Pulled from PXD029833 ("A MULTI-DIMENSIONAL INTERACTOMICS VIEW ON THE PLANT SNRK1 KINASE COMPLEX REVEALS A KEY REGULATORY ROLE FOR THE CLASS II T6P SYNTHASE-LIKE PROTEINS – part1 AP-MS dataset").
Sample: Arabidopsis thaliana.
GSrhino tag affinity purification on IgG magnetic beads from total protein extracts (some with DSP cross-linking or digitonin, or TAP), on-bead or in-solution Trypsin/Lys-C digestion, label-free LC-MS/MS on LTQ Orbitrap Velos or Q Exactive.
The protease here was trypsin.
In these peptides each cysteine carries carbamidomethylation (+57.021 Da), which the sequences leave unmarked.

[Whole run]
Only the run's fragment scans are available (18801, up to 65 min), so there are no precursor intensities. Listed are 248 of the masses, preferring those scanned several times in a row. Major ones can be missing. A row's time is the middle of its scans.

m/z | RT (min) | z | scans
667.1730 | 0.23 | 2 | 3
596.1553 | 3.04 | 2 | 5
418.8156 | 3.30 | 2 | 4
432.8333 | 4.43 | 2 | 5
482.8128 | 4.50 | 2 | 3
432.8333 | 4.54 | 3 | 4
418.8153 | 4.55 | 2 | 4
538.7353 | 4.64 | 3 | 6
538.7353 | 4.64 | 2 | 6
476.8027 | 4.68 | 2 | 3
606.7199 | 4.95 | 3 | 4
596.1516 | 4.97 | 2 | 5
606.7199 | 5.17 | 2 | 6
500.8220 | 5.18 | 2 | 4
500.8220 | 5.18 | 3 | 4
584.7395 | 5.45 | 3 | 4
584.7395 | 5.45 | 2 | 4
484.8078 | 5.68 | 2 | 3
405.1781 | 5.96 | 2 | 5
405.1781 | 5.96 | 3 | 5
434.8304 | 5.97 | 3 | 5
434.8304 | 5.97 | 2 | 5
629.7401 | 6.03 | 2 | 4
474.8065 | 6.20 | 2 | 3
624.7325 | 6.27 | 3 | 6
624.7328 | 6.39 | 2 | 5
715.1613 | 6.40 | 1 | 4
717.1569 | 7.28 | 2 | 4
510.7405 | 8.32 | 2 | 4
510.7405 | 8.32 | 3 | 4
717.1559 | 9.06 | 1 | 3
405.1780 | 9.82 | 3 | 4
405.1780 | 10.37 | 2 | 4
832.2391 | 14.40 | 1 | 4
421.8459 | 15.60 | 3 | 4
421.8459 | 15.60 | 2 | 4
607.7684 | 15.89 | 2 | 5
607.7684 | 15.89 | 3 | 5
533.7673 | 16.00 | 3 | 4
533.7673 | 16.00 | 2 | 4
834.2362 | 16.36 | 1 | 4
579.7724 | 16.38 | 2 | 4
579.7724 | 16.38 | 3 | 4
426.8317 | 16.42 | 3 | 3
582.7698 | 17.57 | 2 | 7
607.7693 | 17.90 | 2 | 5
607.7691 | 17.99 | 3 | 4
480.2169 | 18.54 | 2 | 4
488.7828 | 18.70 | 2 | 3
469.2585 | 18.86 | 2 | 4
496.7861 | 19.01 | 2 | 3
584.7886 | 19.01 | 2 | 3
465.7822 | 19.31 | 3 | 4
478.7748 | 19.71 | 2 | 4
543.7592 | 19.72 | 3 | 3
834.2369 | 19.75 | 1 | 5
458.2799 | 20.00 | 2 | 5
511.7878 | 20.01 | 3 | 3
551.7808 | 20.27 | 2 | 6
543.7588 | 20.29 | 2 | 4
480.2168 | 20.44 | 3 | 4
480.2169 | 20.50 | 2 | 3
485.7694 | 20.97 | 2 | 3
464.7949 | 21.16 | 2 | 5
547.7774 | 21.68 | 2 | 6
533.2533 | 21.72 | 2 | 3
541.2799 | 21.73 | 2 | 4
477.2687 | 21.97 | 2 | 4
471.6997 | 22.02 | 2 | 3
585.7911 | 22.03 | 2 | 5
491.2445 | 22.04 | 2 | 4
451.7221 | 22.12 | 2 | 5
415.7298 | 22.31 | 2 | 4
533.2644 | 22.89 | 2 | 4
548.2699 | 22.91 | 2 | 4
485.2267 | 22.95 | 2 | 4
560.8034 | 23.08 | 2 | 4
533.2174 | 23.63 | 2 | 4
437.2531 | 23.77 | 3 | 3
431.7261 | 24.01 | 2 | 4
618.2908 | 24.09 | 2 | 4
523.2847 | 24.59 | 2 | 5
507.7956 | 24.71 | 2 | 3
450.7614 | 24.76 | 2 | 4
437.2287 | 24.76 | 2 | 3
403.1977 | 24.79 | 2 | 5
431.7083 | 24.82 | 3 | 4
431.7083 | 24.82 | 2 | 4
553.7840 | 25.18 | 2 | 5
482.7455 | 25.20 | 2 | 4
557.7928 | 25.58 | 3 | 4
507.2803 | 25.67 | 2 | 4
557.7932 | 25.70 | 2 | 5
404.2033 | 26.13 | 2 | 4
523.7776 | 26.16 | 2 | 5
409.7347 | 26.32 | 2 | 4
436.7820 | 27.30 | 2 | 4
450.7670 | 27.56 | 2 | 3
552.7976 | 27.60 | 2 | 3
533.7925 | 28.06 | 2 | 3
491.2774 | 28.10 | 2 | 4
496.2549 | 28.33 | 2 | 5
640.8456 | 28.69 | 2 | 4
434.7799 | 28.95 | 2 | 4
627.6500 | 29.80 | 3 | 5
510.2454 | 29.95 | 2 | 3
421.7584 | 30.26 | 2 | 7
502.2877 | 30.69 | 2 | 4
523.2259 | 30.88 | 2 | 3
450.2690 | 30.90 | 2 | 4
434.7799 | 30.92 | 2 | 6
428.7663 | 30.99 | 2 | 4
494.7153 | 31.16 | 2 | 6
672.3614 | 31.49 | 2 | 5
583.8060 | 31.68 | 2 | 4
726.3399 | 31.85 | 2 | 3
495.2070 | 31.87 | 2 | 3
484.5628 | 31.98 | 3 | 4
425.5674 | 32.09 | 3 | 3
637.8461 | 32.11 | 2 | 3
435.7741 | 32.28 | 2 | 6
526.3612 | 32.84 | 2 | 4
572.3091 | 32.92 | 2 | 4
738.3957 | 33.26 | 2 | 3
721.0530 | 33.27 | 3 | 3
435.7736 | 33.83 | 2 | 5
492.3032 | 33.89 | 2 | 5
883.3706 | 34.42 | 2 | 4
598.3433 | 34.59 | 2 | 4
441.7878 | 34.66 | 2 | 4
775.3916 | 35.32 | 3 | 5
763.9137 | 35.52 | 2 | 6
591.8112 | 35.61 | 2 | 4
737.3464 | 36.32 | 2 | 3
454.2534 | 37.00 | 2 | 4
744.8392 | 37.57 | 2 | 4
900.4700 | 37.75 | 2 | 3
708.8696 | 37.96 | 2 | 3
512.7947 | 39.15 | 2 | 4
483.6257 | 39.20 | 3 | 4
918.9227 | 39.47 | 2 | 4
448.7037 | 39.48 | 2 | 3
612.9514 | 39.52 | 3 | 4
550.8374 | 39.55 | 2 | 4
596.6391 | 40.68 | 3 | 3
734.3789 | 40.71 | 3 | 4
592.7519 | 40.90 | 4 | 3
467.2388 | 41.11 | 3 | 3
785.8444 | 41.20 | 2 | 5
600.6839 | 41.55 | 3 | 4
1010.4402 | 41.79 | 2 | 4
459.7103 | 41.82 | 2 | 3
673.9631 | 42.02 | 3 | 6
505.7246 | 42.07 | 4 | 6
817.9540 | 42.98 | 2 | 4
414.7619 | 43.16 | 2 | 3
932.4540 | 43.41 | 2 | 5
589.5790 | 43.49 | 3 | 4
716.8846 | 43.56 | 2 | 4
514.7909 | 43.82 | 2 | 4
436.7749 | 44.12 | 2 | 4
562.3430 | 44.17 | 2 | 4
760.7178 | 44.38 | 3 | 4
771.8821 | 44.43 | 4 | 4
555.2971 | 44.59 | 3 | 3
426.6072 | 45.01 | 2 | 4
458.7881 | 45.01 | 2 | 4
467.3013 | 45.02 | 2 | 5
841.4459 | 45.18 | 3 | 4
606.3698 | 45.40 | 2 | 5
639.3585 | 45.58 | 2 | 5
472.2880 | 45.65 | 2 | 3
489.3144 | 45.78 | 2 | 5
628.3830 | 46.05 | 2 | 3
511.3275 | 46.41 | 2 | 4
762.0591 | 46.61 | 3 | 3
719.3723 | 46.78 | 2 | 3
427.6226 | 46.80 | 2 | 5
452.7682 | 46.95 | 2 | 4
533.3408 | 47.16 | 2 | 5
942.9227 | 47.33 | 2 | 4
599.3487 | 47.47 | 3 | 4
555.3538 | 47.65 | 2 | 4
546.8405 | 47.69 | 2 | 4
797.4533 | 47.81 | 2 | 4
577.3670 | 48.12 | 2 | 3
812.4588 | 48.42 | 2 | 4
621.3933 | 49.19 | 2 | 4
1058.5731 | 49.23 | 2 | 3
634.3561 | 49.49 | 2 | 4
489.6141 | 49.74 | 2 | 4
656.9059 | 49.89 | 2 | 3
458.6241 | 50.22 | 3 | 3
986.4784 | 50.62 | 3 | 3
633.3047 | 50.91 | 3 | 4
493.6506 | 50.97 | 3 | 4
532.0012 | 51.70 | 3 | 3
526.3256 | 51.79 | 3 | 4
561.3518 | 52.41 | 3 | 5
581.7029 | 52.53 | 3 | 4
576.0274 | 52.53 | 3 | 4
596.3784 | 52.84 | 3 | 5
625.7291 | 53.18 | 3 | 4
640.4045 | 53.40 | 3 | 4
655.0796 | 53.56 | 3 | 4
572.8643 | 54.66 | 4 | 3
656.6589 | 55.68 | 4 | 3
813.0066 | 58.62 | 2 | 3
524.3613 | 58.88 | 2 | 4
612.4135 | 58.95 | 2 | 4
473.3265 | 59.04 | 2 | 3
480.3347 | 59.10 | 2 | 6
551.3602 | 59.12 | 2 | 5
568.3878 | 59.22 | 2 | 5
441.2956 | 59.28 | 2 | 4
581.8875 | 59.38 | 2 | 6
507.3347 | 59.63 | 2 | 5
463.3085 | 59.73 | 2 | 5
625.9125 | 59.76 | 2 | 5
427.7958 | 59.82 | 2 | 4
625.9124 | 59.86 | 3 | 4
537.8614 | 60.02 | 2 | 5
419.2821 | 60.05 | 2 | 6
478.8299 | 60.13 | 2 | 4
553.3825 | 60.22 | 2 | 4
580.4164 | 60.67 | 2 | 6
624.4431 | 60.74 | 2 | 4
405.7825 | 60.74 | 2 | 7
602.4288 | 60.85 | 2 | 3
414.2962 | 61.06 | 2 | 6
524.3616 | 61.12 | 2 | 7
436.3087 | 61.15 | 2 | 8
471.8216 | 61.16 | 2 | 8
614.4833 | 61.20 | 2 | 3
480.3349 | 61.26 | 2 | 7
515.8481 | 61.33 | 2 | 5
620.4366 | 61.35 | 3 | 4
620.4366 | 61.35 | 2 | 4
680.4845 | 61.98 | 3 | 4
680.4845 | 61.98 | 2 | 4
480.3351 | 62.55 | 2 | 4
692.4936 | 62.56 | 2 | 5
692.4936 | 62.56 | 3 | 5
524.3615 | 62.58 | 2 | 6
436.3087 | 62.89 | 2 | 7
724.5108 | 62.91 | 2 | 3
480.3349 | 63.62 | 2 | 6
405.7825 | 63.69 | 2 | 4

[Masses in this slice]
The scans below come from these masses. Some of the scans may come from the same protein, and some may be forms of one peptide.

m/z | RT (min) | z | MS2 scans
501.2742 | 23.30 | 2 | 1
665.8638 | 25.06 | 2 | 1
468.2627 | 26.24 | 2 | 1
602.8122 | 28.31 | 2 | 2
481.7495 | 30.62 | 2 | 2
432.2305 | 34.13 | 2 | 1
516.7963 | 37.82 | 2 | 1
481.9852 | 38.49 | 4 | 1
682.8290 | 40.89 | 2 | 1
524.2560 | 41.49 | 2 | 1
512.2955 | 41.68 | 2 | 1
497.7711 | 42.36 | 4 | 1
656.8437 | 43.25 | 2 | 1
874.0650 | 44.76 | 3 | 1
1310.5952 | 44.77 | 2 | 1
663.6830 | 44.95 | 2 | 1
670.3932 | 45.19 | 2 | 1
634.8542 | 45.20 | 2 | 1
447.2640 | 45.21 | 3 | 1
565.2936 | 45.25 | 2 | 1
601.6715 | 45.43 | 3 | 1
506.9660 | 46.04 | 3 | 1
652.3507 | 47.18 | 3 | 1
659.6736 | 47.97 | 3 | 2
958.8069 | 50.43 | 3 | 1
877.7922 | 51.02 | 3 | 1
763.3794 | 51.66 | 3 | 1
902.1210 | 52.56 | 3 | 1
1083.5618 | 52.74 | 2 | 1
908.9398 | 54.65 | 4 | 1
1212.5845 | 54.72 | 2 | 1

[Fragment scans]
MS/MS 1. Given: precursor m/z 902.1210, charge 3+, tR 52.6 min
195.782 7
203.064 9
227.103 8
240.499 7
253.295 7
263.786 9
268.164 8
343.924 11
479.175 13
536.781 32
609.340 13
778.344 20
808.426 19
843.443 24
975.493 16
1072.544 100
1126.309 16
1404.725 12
Sequences that fit:
1. SDEFWLIQAPLGQFPEIEENTLK - good
Source protein: Mediator-associated protein 2 (At5g64680, F4KF27)
Explained peaks: y9 at 1072.544, y9++ at 536.781, y15++ at 843.443, b6 at 778.344, y8 at 975.493, b4 at 479.175, y12 at 1404.725, b2 at 203.064, int(PE) at 227.103, int(PLG) at 268.164

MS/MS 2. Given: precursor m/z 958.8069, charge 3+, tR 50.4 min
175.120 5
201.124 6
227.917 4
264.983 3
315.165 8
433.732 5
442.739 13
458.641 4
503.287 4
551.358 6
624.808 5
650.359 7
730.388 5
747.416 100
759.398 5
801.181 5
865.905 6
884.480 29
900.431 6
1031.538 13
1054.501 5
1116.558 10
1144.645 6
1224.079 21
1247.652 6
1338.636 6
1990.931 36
Sequences that fit:
1. VTNLSEDTREPDLMELFHPFGAVTR - good
Source protein: Eukaryotic translation initiation factor 3 subunit G (Q9C5Y9)
Explained peaks: y7 at 747.416, b17 at 1990.931, y8 at 884.480, y21++ at 1224.079, y8++ at 442.739, y9 at 1031.538, b3 at 315.165, y6 at 650.359, b15++ at 865.905, y10 at 1144.645, b2 at 201.124, y7-NH3 at 730.388, y8-H2O++ at 433.732, y13++ at 759.398, y1 at 175.120, y5 at 503.287

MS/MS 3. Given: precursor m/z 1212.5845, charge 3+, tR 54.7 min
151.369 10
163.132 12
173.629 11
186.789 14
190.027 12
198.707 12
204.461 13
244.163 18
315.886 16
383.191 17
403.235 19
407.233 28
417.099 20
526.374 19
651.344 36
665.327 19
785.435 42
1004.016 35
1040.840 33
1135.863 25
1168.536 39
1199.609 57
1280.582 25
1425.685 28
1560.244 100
Sequences that fit:
1. EVTALHDCLETIDETLDELHVAVEDLHQYPK selected as M+3 - good
Source protein: Pectinesterase 2 (PME2, Q42534)
Explained peaks: y26++ at 1560.244, y10 at 1199.609, y6 at 785.435, b10 at 1168.536, b6 at 651.344, y17++ at 1004.016, y3 at 407.233, y24-NH3++ at 1425.685, y2 at 244.163, b4-H2O at 383.191

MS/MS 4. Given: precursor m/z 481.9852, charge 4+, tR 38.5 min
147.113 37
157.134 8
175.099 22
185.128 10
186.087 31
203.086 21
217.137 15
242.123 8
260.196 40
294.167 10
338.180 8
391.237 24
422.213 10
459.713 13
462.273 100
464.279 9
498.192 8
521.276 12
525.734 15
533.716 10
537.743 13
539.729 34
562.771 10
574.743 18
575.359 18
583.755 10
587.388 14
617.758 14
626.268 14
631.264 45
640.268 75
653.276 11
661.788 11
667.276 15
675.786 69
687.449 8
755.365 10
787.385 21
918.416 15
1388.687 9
Sequences that fit:
1. GQVHVEHMCSNALAMIK - firm
Source protein: Pectinesterase 2 (PME2, Q42534)
Explained peaks: y4 at 462.273, b11++ at 640.268, b12++ at 675.786, b11-H2O++ at 631.264, y2 at 260.196, y1 at 147.113, b9++ at 539.729, b2 at 186.087, y3 at 391.237, int(AM) at 203.086, b7 at 787.385, y5 at 575.359, b8 at 918.416, b12-NH3++ at 667.276, b8++ at 459.713, b5 at 521.276, b4 at 422.213, int(AL) at 185.128, int(AL-CO) at 157.134

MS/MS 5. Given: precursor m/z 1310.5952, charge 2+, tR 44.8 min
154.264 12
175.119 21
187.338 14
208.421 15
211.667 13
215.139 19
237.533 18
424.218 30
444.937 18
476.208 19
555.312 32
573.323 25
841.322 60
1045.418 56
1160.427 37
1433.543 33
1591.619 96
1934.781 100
Sequences that fit:
1. TLISSAITNQGTCLDGFSYDDADR - good
Source protein: Pectinesterase 2 (PME2, Q42534)
Explained peaks: y17 at 1934.781, y14 at 1591.619, y7 at 841.322, y9 at 1045.418, y10 at 1160.427, y12 at 1433.543, b6-H2O at 555.312, b6 at 573.323, y1 at 175.119, y4 at 476.208, b2 at 215.139

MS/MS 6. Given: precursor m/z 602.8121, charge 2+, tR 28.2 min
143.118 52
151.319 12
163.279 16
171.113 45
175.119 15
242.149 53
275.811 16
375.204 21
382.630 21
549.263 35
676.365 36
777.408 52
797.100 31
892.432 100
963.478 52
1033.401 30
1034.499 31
Sequences that fit:
1. GLAADTTTEGLR - firm
Source protein: UBP1-associated protein 2C (UBA2C, Q9LKA4)
Explained peaks: y8 at 892.432, b3 at 242.149, y7 at 777.408, y9 at 963.478, a2 at 143.118, b2 at 171.113, y6 at 676.365, y10 at 1034.499, y1 at 175.119

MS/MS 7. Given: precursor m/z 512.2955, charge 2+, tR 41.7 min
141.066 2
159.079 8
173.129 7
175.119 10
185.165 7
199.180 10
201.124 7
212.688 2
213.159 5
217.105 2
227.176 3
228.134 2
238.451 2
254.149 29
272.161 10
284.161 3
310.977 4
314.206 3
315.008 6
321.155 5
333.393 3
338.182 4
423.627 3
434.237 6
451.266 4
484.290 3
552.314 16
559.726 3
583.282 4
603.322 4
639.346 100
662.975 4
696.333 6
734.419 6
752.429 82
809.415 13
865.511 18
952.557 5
Sequences that fit:
1. ASLLSTLYR - firm
Source protein: F2J6.11 protein (F2J6.11, Q9MA70)
Explained peaks: y5 at 639.346, y6 at 752.429, b3-H2O at 254.149, y7 at 865.511, y4 at 552.314, int(LL-CO) at 199.180, y1 at 175.119, b3 at 272.161, int(SL-CO) at 173.129, int(SL) at 201.124, y6-H2O at 734.419, y3-NH3 at 434.237, y2-NH3 at 321.155, y3 at 451.266, y2 at 338.182, int(SLL) at 314.206, int(LL) at 227.176, b2-H2O at 141.066

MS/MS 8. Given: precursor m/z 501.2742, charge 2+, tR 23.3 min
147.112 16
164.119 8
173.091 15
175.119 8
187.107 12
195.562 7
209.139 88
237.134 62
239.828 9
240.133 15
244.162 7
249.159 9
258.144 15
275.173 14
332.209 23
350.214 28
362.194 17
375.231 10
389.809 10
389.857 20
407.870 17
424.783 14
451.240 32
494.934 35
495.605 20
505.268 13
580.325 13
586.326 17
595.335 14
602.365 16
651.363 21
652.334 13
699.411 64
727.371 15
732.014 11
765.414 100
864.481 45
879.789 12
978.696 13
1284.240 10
Sequences that fit:
1. HVLFTEQK - firm
Source protein: 50S ribosomal protein L33, chloroplastic (AT9943_LOCUS19511, A0A5S9Y5R4)
Explained peaks: y6 at 765.414, a2 at 209.139, b2 at 237.134, y7 at 864.481, b3 at 350.214, b3-H2O at 332.209, y1 at 147.112, b6 at 727.371, y2-NH3 at 258.144, y2 at 275.173, y4 at 505.268, b5-H2O at 580.325, y5 at 652.334

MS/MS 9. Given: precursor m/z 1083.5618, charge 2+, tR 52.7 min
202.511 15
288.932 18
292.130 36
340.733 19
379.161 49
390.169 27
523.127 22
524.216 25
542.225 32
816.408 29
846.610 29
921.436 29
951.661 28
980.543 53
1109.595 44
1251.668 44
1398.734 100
Sequences that fit:
1. SYQYLLFAAEPYEIIAFK - good
Source protein: hypothetical protein (AT9943_LOCUS8299, A0A7G2EEZ1)
Explained peaks: y12 at 1398.734, y8 at 980.543, b3 at 379.161, y9 at 1109.595, y11 at 1251.668, int(YQ) at 292.130, b4 at 542.225, int(EPY) at 390.169, b4-H2O at 524.216

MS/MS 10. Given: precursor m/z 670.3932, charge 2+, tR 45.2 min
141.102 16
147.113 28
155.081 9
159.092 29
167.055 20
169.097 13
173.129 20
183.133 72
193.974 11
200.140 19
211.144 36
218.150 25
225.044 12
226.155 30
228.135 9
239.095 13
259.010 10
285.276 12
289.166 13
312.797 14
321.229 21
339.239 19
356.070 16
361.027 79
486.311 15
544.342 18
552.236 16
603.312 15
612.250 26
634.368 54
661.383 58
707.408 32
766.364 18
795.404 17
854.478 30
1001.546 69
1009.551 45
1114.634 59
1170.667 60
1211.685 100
Sequences that fit:
1. KPLFFYVNLAK - firm
Source protein: Uncharacterized protein At2g34160 (At2g34160, O22969)
Explained peaks: y10 at 1211.685, y8 at 1001.546, y9 at 1114.634, prec-H2O++ at 661.383, b8 at 1009.551, int(PL) at 211.144, y6 at 707.408, b2 at 226.155, y7 at 854.478, y1 at 147.113, y2 at 218.150, b3-H2O at 321.229, b3 at 339.239, y2-H2O at 200.140, y5 at 544.342, b4 at 486.311, int(NL) at 228.135

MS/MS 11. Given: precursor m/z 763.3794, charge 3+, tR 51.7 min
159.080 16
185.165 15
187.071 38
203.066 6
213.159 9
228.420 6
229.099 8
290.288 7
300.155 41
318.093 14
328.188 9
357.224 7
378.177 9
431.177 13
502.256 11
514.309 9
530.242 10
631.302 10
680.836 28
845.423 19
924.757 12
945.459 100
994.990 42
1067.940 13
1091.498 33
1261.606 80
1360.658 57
Sequences that fit:
1. GELVSDDLVVGIMDEAMNRPK - good
Source protein: Adenylate kinase 3 (ADK2, Q9FK35)
Explained peaks: y17++ at 945.459, y11 at 1261.606, y12 at 1360.658, y18++ at 994.990, b3 at 300.155, b2 at 187.071, y9 at 1091.498, y12++ at 680.836, y7 at 845.423, int(LV-CO) at 185.165, int(SDD) at 318.093, int(SDDL) at 431.177, y11++ at 631.302, y4 at 514.309, int(DLV) at 328.188, int(LV) at 213.159, int(SD) at 203.066

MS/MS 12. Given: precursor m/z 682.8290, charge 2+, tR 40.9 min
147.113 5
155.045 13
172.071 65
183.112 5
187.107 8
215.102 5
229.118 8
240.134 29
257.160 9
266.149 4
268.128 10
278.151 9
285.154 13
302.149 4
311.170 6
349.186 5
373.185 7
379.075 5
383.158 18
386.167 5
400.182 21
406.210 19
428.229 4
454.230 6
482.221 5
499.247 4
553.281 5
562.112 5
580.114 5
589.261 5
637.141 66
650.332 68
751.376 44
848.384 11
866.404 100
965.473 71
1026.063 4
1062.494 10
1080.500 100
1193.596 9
Sequences that fit:
1. GNIDVDTPFGAMK - firm
Source protein: hypothetical protein (AT9943_LOCUS9383, A0A7G2EKA0)
Explained peaks: y8 at 866.404, y10 at 1080.500, y9 at 965.473, y6 at 650.332, b2 at 172.071, y7 at 751.376, b4 at 400.182, y4 at 406.210, b4-NH3 at 383.158, b2-NH3 at 155.045, b3 at 285.154, y8-H2O at 848.384, y10-H2O at 1062.494, b3-NH3 at 268.128, y11 at 1193.596, a3 at 257.160, y2 at 278.151, int(ID) at 229.118, int(DV-CO) at 187.107, int(PFGA) at 373.185, y1 at 147.113, int(DV) at 215.102, b5-NH3 at 482.221, y5 at 553.281, y3 at 349.186, int(PFG) at 302.149, b5 at 499.247

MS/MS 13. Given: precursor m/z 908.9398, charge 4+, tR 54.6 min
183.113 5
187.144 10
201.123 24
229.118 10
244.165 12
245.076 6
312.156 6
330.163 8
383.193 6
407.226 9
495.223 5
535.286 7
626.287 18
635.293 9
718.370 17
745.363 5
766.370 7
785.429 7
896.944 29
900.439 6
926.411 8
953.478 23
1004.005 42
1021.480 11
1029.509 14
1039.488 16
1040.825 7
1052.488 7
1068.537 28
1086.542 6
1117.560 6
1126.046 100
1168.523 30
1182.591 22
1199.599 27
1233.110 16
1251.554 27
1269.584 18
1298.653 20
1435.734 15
Sequences that fit:
1. EVTALHDCLETIDETLDELHVAVEDLHQYPK - firm
Source protein: Pectinesterase 2 (PME2, Q42534)
Explained peaks: y19++ at 1126.046, y17++ at 1004.005, b10 at 1168.523, y15++ at 896.944, y18++ at 1068.537, y10 at 1199.599, b11-H2O at 1251.554, a2 at 201.123, y16++ at 953.478, y20++ at 1182.591, y11 at 1298.653, b11 at 1269.584, b11-H2O++ at 626.287, y12++ at 718.370, b9 at 1039.488, y21++ at 1233.110, y12 at 1435.734, y8 at 1029.509, y2 at 244.165, b9-H2O at 1021.480, b2 at 229.118, y3 at 407.226, b11++ at 635.293, b3 at 330.163, b8 at 926.411, y6 at 785.429, b7 at 766.370, y4 at 535.286, int(DE) at 245.076, b4-H2O at 383.193, b3-H2O at 312.156

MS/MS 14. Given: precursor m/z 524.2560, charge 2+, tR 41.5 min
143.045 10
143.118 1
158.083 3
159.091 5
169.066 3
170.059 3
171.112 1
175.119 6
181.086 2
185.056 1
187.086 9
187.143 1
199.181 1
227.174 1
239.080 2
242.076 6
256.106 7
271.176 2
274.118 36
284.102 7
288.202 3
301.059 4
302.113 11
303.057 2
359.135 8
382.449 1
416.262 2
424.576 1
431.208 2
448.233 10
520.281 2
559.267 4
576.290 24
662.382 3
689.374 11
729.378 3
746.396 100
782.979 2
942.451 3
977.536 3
Sequences that fit:
1. DWGLQCLR - firm
Source protein: hypothetical protein (AT9943_LOCUS16861, A0A7G2F177)
Explained peaks: y6 at 746.396, a2 at 274.118, y4 at 576.290, b2 at 302.113, y5 at 689.374, y3 at 448.233, b3 at 359.135, b2-H2O at 284.102, y1 at 175.119, Imm-W at 159.091, y4-NH3 at 559.267, y2 at 288.202, y3-NH3 at 431.208, y2-NH3 at 271.176, int(GL) at 171.112, int(GL-CO) at 143.118

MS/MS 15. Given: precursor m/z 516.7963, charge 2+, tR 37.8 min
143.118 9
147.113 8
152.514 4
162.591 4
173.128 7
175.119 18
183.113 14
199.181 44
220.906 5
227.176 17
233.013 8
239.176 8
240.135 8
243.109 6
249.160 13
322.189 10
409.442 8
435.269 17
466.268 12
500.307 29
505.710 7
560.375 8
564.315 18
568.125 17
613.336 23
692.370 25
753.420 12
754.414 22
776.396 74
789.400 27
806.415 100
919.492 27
Sequences that fit:
1. LLNQEIFR - firm
Source protein: KH domain-containing protein At3g08620 (At3g08620, Q8GYR4)
Explained peaks: y6 at 806.415, a2 at 199.181, y7 at 919.492, y6-NH3 at 789.400, y5 at 692.370, y4 at 564.315, y1 at 175.119, y3 at 435.269, b2 at 227.176, y2 at 322.189, int(NQ) at 243.109

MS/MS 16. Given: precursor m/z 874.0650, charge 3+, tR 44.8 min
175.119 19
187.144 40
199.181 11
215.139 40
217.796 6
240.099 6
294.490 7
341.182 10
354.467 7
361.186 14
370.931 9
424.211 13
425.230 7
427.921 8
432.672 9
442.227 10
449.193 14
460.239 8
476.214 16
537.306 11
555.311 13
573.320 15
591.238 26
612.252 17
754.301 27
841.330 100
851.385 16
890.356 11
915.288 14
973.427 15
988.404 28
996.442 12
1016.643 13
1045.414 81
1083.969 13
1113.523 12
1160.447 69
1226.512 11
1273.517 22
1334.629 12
Same neutral mass as scan 5, in a different charge state and at about the same time. Recurring here: that scan's b2, b6, y1, y4, y7, y9 and y10.
Sequences that fit:
1. TLISSAITNQGTCLDGFSYDDADR - firm
Source protein: Pectinesterase 2 (PME2, Q42534)
Explained peaks: y7 at 841.330, y9 at 1045.414, y10 at 1160.447, b2 at 215.139, a2 at 187.144, y8 at 988.404, y6 at 754.301, y5 at 591.238, y11 at 1273.517, y1 at 175.119, y4 at 476.214, b6 at 573.320, y3 at 361.186, b6-H2O at 555.311

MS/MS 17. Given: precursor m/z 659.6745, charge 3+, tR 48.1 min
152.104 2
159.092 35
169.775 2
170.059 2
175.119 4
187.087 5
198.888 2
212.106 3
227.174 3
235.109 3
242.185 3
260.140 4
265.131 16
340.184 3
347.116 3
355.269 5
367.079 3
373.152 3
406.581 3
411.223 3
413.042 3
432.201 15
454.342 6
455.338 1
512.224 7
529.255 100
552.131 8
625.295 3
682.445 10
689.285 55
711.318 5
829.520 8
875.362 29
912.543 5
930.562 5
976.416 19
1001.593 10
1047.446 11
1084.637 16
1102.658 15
Sequences that fit:
1. KLIVIDFTATWCPPCR - firm
Source protein: Thioredoxin H3 (TRX3, Q42403)
Explained peaks: y4 at 529.255, y5 at 689.285, Imm-W at 159.092, y6 at 875.362, y7 at 976.416, y4++ at 265.131, b10-H2O at 1084.637, b10 at 1102.658, y3 at 432.201, y8 at 1047.446, b9 at 1001.593, b6 at 682.445, b7 at 829.520, y4-NH3 at 512.224, b4 at 454.342, b3 at 355.269, b8 at 930.562, b8-H2O at 912.543, y1 at 175.119, b2 at 242.185, int(WC) at 347.116, int(LI) at 227.174

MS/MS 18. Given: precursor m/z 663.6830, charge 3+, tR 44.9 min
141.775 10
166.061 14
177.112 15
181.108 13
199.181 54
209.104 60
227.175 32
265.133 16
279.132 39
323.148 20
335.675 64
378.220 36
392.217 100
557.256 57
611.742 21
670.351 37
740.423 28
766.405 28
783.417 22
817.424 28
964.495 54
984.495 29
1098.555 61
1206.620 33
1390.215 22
Sequences that fit:
1. AHNPHLLIEFYEQHLK - good
Source protein: Chromo domain-containing protein LHP1 (LHP1, Q946J8)
Explained peaks: b7++ at 392.217, b6++ at 335.675, b2 at 209.104, b5 at 557.256, y7 at 964.495, int(LL-CO) at 199.181, b5++ at 279.132, b6 at 670.351, y9 at 1206.620, int(LL) at 227.175, b7-NH3 at 766.405, y6 at 817.424, b7 at 783.417, b3 at 323.148, a2 at 181.108

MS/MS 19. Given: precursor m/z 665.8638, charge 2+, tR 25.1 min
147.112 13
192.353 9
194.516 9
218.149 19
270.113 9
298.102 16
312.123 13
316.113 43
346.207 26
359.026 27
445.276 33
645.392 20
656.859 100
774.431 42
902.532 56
Sequences that fit:
1. EGEIKETVVGAAK - firm
Source protein: Thioredoxin H3 (TRX3, Q42403)
Explained peaks: prec-H2O++ at 656.859, y9 at 902.532, b3 at 316.113, y8 at 774.431, y5 at 445.276, y4 at 346.207, y7 at 645.392, y2 at 218.149, b3-H2O at 298.102, y1 at 147.112

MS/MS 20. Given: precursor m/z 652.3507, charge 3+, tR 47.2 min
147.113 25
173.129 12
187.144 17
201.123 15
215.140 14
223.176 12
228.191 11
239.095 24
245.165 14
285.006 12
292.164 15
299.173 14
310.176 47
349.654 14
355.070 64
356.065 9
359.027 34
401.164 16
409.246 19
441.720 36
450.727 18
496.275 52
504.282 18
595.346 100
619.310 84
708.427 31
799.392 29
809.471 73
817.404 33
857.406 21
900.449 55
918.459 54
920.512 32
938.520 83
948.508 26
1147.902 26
Sequences that fit:
1. KLFDDPTTVETIVSVYK - firm
Source protein: Protein RDM16 (RDM16, Q9C7E7)
Explained peaks: y5 at 595.346, b5 at 619.310, y8 at 938.520, y7 at 809.471, b8-H2O at 900.449, b8 at 918.459, y4 at 496.275, y2 at 310.176, b7 at 817.404, y8-H2O at 920.512, y6 at 708.427, b7-H2O at 799.392, y1 at 147.113, y3 at 409.246, b8-H2O++ at 450.727, b4 at 504.282, int(TI-CO) at 187.144, int(TV) at 201.123, y2-H2O at 292.164, int(TI) at 215.140, int(TV-CO) at 173.129

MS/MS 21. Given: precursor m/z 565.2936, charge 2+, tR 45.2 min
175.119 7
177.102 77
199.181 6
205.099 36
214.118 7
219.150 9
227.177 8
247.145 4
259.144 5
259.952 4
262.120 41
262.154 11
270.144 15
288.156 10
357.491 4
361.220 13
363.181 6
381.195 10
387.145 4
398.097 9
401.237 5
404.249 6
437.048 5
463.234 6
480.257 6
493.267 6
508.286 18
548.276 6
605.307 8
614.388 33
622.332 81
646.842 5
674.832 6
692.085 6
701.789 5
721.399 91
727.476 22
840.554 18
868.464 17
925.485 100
Sequences that fit:
1. GFGFVNFVSR - firm
Source protein: Eukaryotic translation initiation factor 3 subunit G (Q9C5Y9)
Explained peaks: y8 at 925.485, y6 at 721.399, y5 at 622.332, a2 at 177.102, b3 at 262.120, b2 at 205.099, y4 at 508.286, y7 at 868.464, y3 at 361.220, y2 at 262.154, int(FV-CO) at 219.150, y5-NH3 at 605.307, y1 at 175.119, int(VN) at 214.118, int(FV) at 247.145

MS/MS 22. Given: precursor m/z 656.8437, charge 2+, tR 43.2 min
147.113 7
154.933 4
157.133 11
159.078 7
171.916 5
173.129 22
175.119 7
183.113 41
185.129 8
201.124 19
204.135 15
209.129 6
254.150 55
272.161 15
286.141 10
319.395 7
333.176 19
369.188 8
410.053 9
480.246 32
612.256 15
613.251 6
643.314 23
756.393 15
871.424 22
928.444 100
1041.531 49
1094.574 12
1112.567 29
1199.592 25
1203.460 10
Sequences that fit:
1. LSALGDLYFEGK - firm
Source protein: Spliceosome associated protein-like (F17L22.120, Q9SVT1)
Explained peaks: y8 at 928.444, b3-H2O at 254.150, y9 at 1041.531, b2-H2O at 183.113, y4 at 480.246, y10 at 1112.567, y11 at 1199.592, y5 at 643.314, a2 at 173.129, y7 at 871.424, y3 at 333.176, b2 at 201.124, y6 at 756.393, b3 at 272.161, y2 at 204.135, int(AL-CO) at 157.133, int(LGD) at 286.141, int(AL) at 185.129, int(SA) at 159.078, y1 at 147.113

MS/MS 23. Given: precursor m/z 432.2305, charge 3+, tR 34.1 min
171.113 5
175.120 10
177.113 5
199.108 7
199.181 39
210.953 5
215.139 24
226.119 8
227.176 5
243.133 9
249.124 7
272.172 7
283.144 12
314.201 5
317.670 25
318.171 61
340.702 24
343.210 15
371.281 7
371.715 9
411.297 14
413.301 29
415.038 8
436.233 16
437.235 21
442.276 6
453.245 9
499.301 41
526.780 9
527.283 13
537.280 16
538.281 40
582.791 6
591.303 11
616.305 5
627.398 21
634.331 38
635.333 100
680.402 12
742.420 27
Sequences that fit:
1. LEFYDKGVAPR - firm
Source protein: Nucleolar protein 56 (At1g56110, A0A178WNA8)
Explained peaks: y5 at 499.301, y7 at 742.420, a2 at 215.139, y6 at 627.398, y3 at 343.210, y10++ at 591.303, y1 at 175.120, y7++ at 371.715, y8++ at 453.245, b2 at 243.133, y9++ at 526.780, y2 at 272.172, y10-NH3++ at 582.791, y4 at 442.276, y6++ at 314.201

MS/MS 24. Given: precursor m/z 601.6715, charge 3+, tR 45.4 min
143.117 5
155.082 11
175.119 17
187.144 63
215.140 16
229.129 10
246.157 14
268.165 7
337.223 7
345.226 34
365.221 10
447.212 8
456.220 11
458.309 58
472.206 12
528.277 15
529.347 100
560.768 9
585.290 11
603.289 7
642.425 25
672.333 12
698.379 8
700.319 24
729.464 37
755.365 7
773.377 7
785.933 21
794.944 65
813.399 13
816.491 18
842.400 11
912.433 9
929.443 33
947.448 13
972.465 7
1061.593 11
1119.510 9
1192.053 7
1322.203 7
Sequences that fit:
1. TLPPGLYSGTSSLALVAR - firm
Source protein: Uncharacterized protein F8M21_210 (F8M21_210, Q9LXF0)
Explained peaks: y5 at 529.347, y16++ at 794.944, a2 at 187.144, y4 at 458.309, y7 at 729.464, y3 at 345.226, y6 at 642.425, y16-H2O++ at 785.933, y8 at 816.491, y1 at 175.119, b2 at 215.140, y2 at 246.157, int(PG) at 155.082, y11 at 1061.593, int(LPPG) at 365.221, y2-NH3 at 229.129, int(PGL) at 268.165
Probable co-eluting peptide: KPETEDLPGMGQFNCLLCHR (4+, m/z 601.28): y3 at 472.206, b5 at 585.290, y5 at 698.379, b6 at 700.319, b7 at 813.399

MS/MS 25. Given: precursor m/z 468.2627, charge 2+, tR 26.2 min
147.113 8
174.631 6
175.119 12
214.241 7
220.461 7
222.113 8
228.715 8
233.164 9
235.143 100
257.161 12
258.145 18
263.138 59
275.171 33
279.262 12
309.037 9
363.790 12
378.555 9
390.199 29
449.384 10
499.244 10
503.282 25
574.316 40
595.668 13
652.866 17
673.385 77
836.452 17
Sequences that fit:
1. VYVAIDQK - firm
Source protein: Eukaryotic translation initiation factor 3 subunit G (Q9C5Y9)
Explained peaks: a2 at 235.143, y6 at 673.385, b2 at 263.138, y5 at 574.316, y2 at 275.171, y3 at 390.199, y4 at 503.282, y2-NH3 at 258.145, y7 at 836.452, y2-H2O at 257.161, y1 at 147.113

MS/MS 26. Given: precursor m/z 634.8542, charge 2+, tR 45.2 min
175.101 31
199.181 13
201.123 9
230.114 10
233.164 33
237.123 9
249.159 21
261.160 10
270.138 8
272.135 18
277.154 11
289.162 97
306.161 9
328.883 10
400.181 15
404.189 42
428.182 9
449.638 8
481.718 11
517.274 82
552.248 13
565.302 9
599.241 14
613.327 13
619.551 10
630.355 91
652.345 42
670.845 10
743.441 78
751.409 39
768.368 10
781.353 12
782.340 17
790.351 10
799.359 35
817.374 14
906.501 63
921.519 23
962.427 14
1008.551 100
Sequences that fit:
1. LFSGLVSLYNR - firm
Source protein: At4g10100 (At4g10110, Q8GW25)
Explained peaks: y9 at 1008.551, y2 at 289.162, y5 at 652.345, y6 at 751.409, a2 at 233.164, y8 at 921.519, y2-NH3 at 272.135, b2 at 261.160, y4 at 565.302

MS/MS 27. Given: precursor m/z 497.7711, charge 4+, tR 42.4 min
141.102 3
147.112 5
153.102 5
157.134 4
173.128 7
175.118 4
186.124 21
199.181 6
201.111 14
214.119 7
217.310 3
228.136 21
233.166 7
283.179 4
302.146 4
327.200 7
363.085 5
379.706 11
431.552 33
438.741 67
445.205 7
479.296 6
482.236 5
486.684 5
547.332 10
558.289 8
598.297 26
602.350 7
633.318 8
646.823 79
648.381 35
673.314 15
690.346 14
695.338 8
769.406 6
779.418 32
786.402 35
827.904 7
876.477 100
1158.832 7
Sequences that fit:
1. LDKN[+0.9840]GSGLINVPMTFRPK - good
Source protein: hypothetical protein (AT9943_LOCUS9383, A0A7G2EKA0)
Explained peaks: y7 at 876.477, y7++ at 438.741, y5 at 648.381, b8 at 786.402, y6 at 779.418, int(NV-CO) at 186.124, b7 at 673.314, y4 at 547.332, int(PMTFR) at 633.318, int(INV) at 327.200, int(NV) at 214.119, y1 at 147.112

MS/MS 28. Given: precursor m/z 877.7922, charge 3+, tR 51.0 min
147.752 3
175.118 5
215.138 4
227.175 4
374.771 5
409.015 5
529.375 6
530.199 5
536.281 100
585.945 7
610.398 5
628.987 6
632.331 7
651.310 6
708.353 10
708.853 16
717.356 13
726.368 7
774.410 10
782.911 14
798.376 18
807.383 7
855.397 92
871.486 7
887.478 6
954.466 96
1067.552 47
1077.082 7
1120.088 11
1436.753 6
Sequences that fit:
1. YTQSGGVRPFGLSTLIVGFDPYTR - good
Source protein: Proteasome subunit alpha type-7-A (PAD1, P30186)
Explained peaks: y4 at 536.281, y8 at 954.466, y7 at 855.397, y9 at 1067.552, y6 at 798.376, b15++ at 782.911, b14-H2O++ at 717.356, y21++ at 1120.088, b12++ at 632.331, b14++ at 726.368, y5 at 651.310, y1 at 175.118, int(LI) at 227.175, int(TL) at 215.138

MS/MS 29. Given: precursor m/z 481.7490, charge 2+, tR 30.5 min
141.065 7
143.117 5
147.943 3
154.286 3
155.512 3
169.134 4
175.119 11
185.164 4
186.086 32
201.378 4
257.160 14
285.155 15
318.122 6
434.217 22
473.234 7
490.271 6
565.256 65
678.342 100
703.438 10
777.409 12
Sequences that fit:
1. GGAVLMVCR - firm
Source protein: Eukaryotic translation initiation factor 3 subunit G (Q9C5Y9)
Explained peaks: y5 at 678.342, y4 at 565.256, b3 at 186.086, y3 at 434.217, b4 at 285.155, a4 at 257.160, y6 at 777.409, y1 at 175.119, prec-NH3++ at 473.234, y2-NH3 at 318.122

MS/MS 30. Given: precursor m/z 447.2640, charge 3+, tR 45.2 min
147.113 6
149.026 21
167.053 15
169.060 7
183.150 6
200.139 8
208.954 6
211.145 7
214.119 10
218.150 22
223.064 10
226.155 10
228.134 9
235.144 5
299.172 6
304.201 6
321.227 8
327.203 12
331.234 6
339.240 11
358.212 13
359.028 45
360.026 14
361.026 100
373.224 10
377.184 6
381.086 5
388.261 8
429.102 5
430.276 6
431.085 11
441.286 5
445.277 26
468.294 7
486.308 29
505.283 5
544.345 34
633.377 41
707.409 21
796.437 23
Same neutral mass as scan 10, at another charge and at about the same time. Recurring here: that scan's b2, b3, b4, y1, y2, y5 and y6.
Sequences that fit:
1. KPLFFYVNLAK - firm
Source protein: Uncharacterized protein At2g34160 (At2g34160, O22969)
Explained peaks: b5 at 633.377, y5 at 544.345, b4 at 486.308, y4 at 445.277, b6 at 796.437, y2 at 218.150, y6 at 707.409, int(PLF) at 358.212, int(VNL) at 327.203, b3 at 339.240, int(VN) at 214.119, b2 at 226.155, int(NL) at 228.134, b3-H2O at 321.227, y2-H2O at 200.139, int(PL) at 211.145, b4-H2O at 468.294, int(PL-CO) at 183.150, int(NLA) at 299.172, int(YVN) at 377.184, y3 at 331.234, y1 at 147.113, b4-NH3++ at 235.144, b8++ at 505.283

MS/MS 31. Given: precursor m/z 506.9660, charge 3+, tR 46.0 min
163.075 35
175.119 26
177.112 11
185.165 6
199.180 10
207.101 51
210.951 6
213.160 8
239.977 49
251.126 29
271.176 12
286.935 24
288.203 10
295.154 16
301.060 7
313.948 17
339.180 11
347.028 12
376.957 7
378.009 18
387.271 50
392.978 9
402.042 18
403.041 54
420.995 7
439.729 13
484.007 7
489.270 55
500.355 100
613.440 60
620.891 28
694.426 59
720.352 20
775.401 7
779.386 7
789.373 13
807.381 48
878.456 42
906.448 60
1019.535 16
Sequences that fit:
1. MFLRGDSVIIVLR - firm
Source protein: snRNP core protein D2 (C24_LOCUS16545, A0A5S9XN75)
Explained peaks: y4 at 500.355, b8 at 906.448, y5 at 613.440, y12++ at 694.426, y3 at 387.271, b7 at 807.381, a8 at 878.456, y11++ at 620.891, y1 at 175.119, b6 at 720.352, b9 at 1019.535, b7-H2O at 789.373, y2-NH3 at 271.176, y2 at 288.203, int(VI) at 213.160, a7 at 779.386, int(VI-CO) at 185.165

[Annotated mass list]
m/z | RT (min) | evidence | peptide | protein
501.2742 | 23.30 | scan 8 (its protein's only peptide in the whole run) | HVLFTEQK | 50S ribosomal protein L33, chloroplastic (A0A5S9Y5R4) (rests on one peptide)
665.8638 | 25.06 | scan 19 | EGEIKETVVGAAK | TRX3
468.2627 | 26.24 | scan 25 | VYVAIDQK | Eukaryotic translation initiation factor 3 subunit G (Q9C5Y9)
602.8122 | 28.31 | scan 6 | GLAADTTTEGLR | UBA2C
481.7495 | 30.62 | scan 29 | GGAVLMVCR | Eukaryotic translation initiation factor 3 subunit G (Q9C5Y9)
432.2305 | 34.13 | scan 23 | LEFYDKGVAPR | Nucleolar protein 56 (A0A178WNA8)
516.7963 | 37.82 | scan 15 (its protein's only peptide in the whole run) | LLNQEIFR | At3g08620 (rests on one peptide)
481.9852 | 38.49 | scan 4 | GQVHVEHMCSNALAMIK | PME2
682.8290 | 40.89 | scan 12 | GNIDVDTPFGAMK | hypothetical protein (A0A7G2EKA0)
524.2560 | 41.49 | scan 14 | DWGLQCLR | hypothetical protein (A0A7G2F177)
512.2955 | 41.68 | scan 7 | ASLLSTLYR | F2J6.11
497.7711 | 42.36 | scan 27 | LDKN[+0.9840]GSGLINVPMTFRPK | hypothetical protein (A0A7G2EKA0)
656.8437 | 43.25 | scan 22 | LSALGDLYFEGK | F17L22.120
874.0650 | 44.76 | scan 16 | TLISSAITNQGTCLDGFSYDDADR | PME2
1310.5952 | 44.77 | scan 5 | TLISSAITNQGTCLDGFSYDDADR | PME2
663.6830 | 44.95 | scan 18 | AHNPHLLIEFYEQHLK | LHP1
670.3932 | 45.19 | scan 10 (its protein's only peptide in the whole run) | KPLFFYVNLAK | At2g34160 (rests on one peptide)
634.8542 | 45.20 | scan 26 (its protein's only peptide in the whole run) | LFSGLVSLYNR | At4g10100 (Q8GW25) (rests on one peptide)
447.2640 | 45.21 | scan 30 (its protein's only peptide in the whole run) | KPLFFYVNLAK | At2g34160 (rests on one peptide)
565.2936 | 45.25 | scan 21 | GFGFVNFVSR | Eukaryotic translation initiation factor 3 subunit G (Q9C5Y9)
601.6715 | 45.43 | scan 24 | TLPPGLYSGTSSLALVAR | Uncharacterized protein F8M21_210 (Q9LXF0)
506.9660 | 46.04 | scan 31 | MFLRGDSVIIVLR | snRNP core protein D2 (A0A5S9XN75)
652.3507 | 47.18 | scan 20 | KLFDDPTTVETIVSVYK | RDM16
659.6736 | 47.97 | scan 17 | KLIVIDFTATWCPPCR | TRX3
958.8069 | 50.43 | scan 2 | VTNLSEDTREPDLMELFHPFGAVTR | Eukaryotic translation initiation factor 3 subunit G (Q9C5Y9)
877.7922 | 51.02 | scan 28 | YTQSGGVRPFGLSTLIVGFDPYTR | PAD1
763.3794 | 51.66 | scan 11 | GELVSDDLVVGIMDEAMNRPK | ADK2
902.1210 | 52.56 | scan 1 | SDEFWLIQAPLGQFPEIEENTLK | At5g64680
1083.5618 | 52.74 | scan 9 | SYQYLLFAAEPYEIIAFK | hypothetical protein (A0A7G2EEZ1)
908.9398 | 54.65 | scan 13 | EVTALHDCLETIDETLDELHVAVEDLHQYPK | PME2
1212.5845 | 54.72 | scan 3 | EVTALHDCLETIDETLDELHVAVEDLHQYPK selected as M+3 | PME2

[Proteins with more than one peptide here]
- Scans 2, 21, 25 and 29: 4 peptides of Eukaryotic translation initiation factor 3 subunit G (Q9C5Y9). These scans cover residues 132-140, 217-249 and 255-264 of its 294 residues.
- Scans 3, 4, 5, 13 and 16: 3 peptides of Pectinesterase 2 (PME2, Q42534). These scans cover residues 126-156, 169-192 and 201-217 of its 587 residues.
- Scans 12 and 27: 2 peptides of hypothetical protein (AT9943_LOCUS9383, A0A7G2EKA0). These scans cover residues 252-269 and 290-302 of its 335 residues.
- Scans 17 and 19: 2 peptides of Thioredoxin H3 (TRX3, Q42403). These scans cover residues 28-43 and 89-101 of its 118 residues.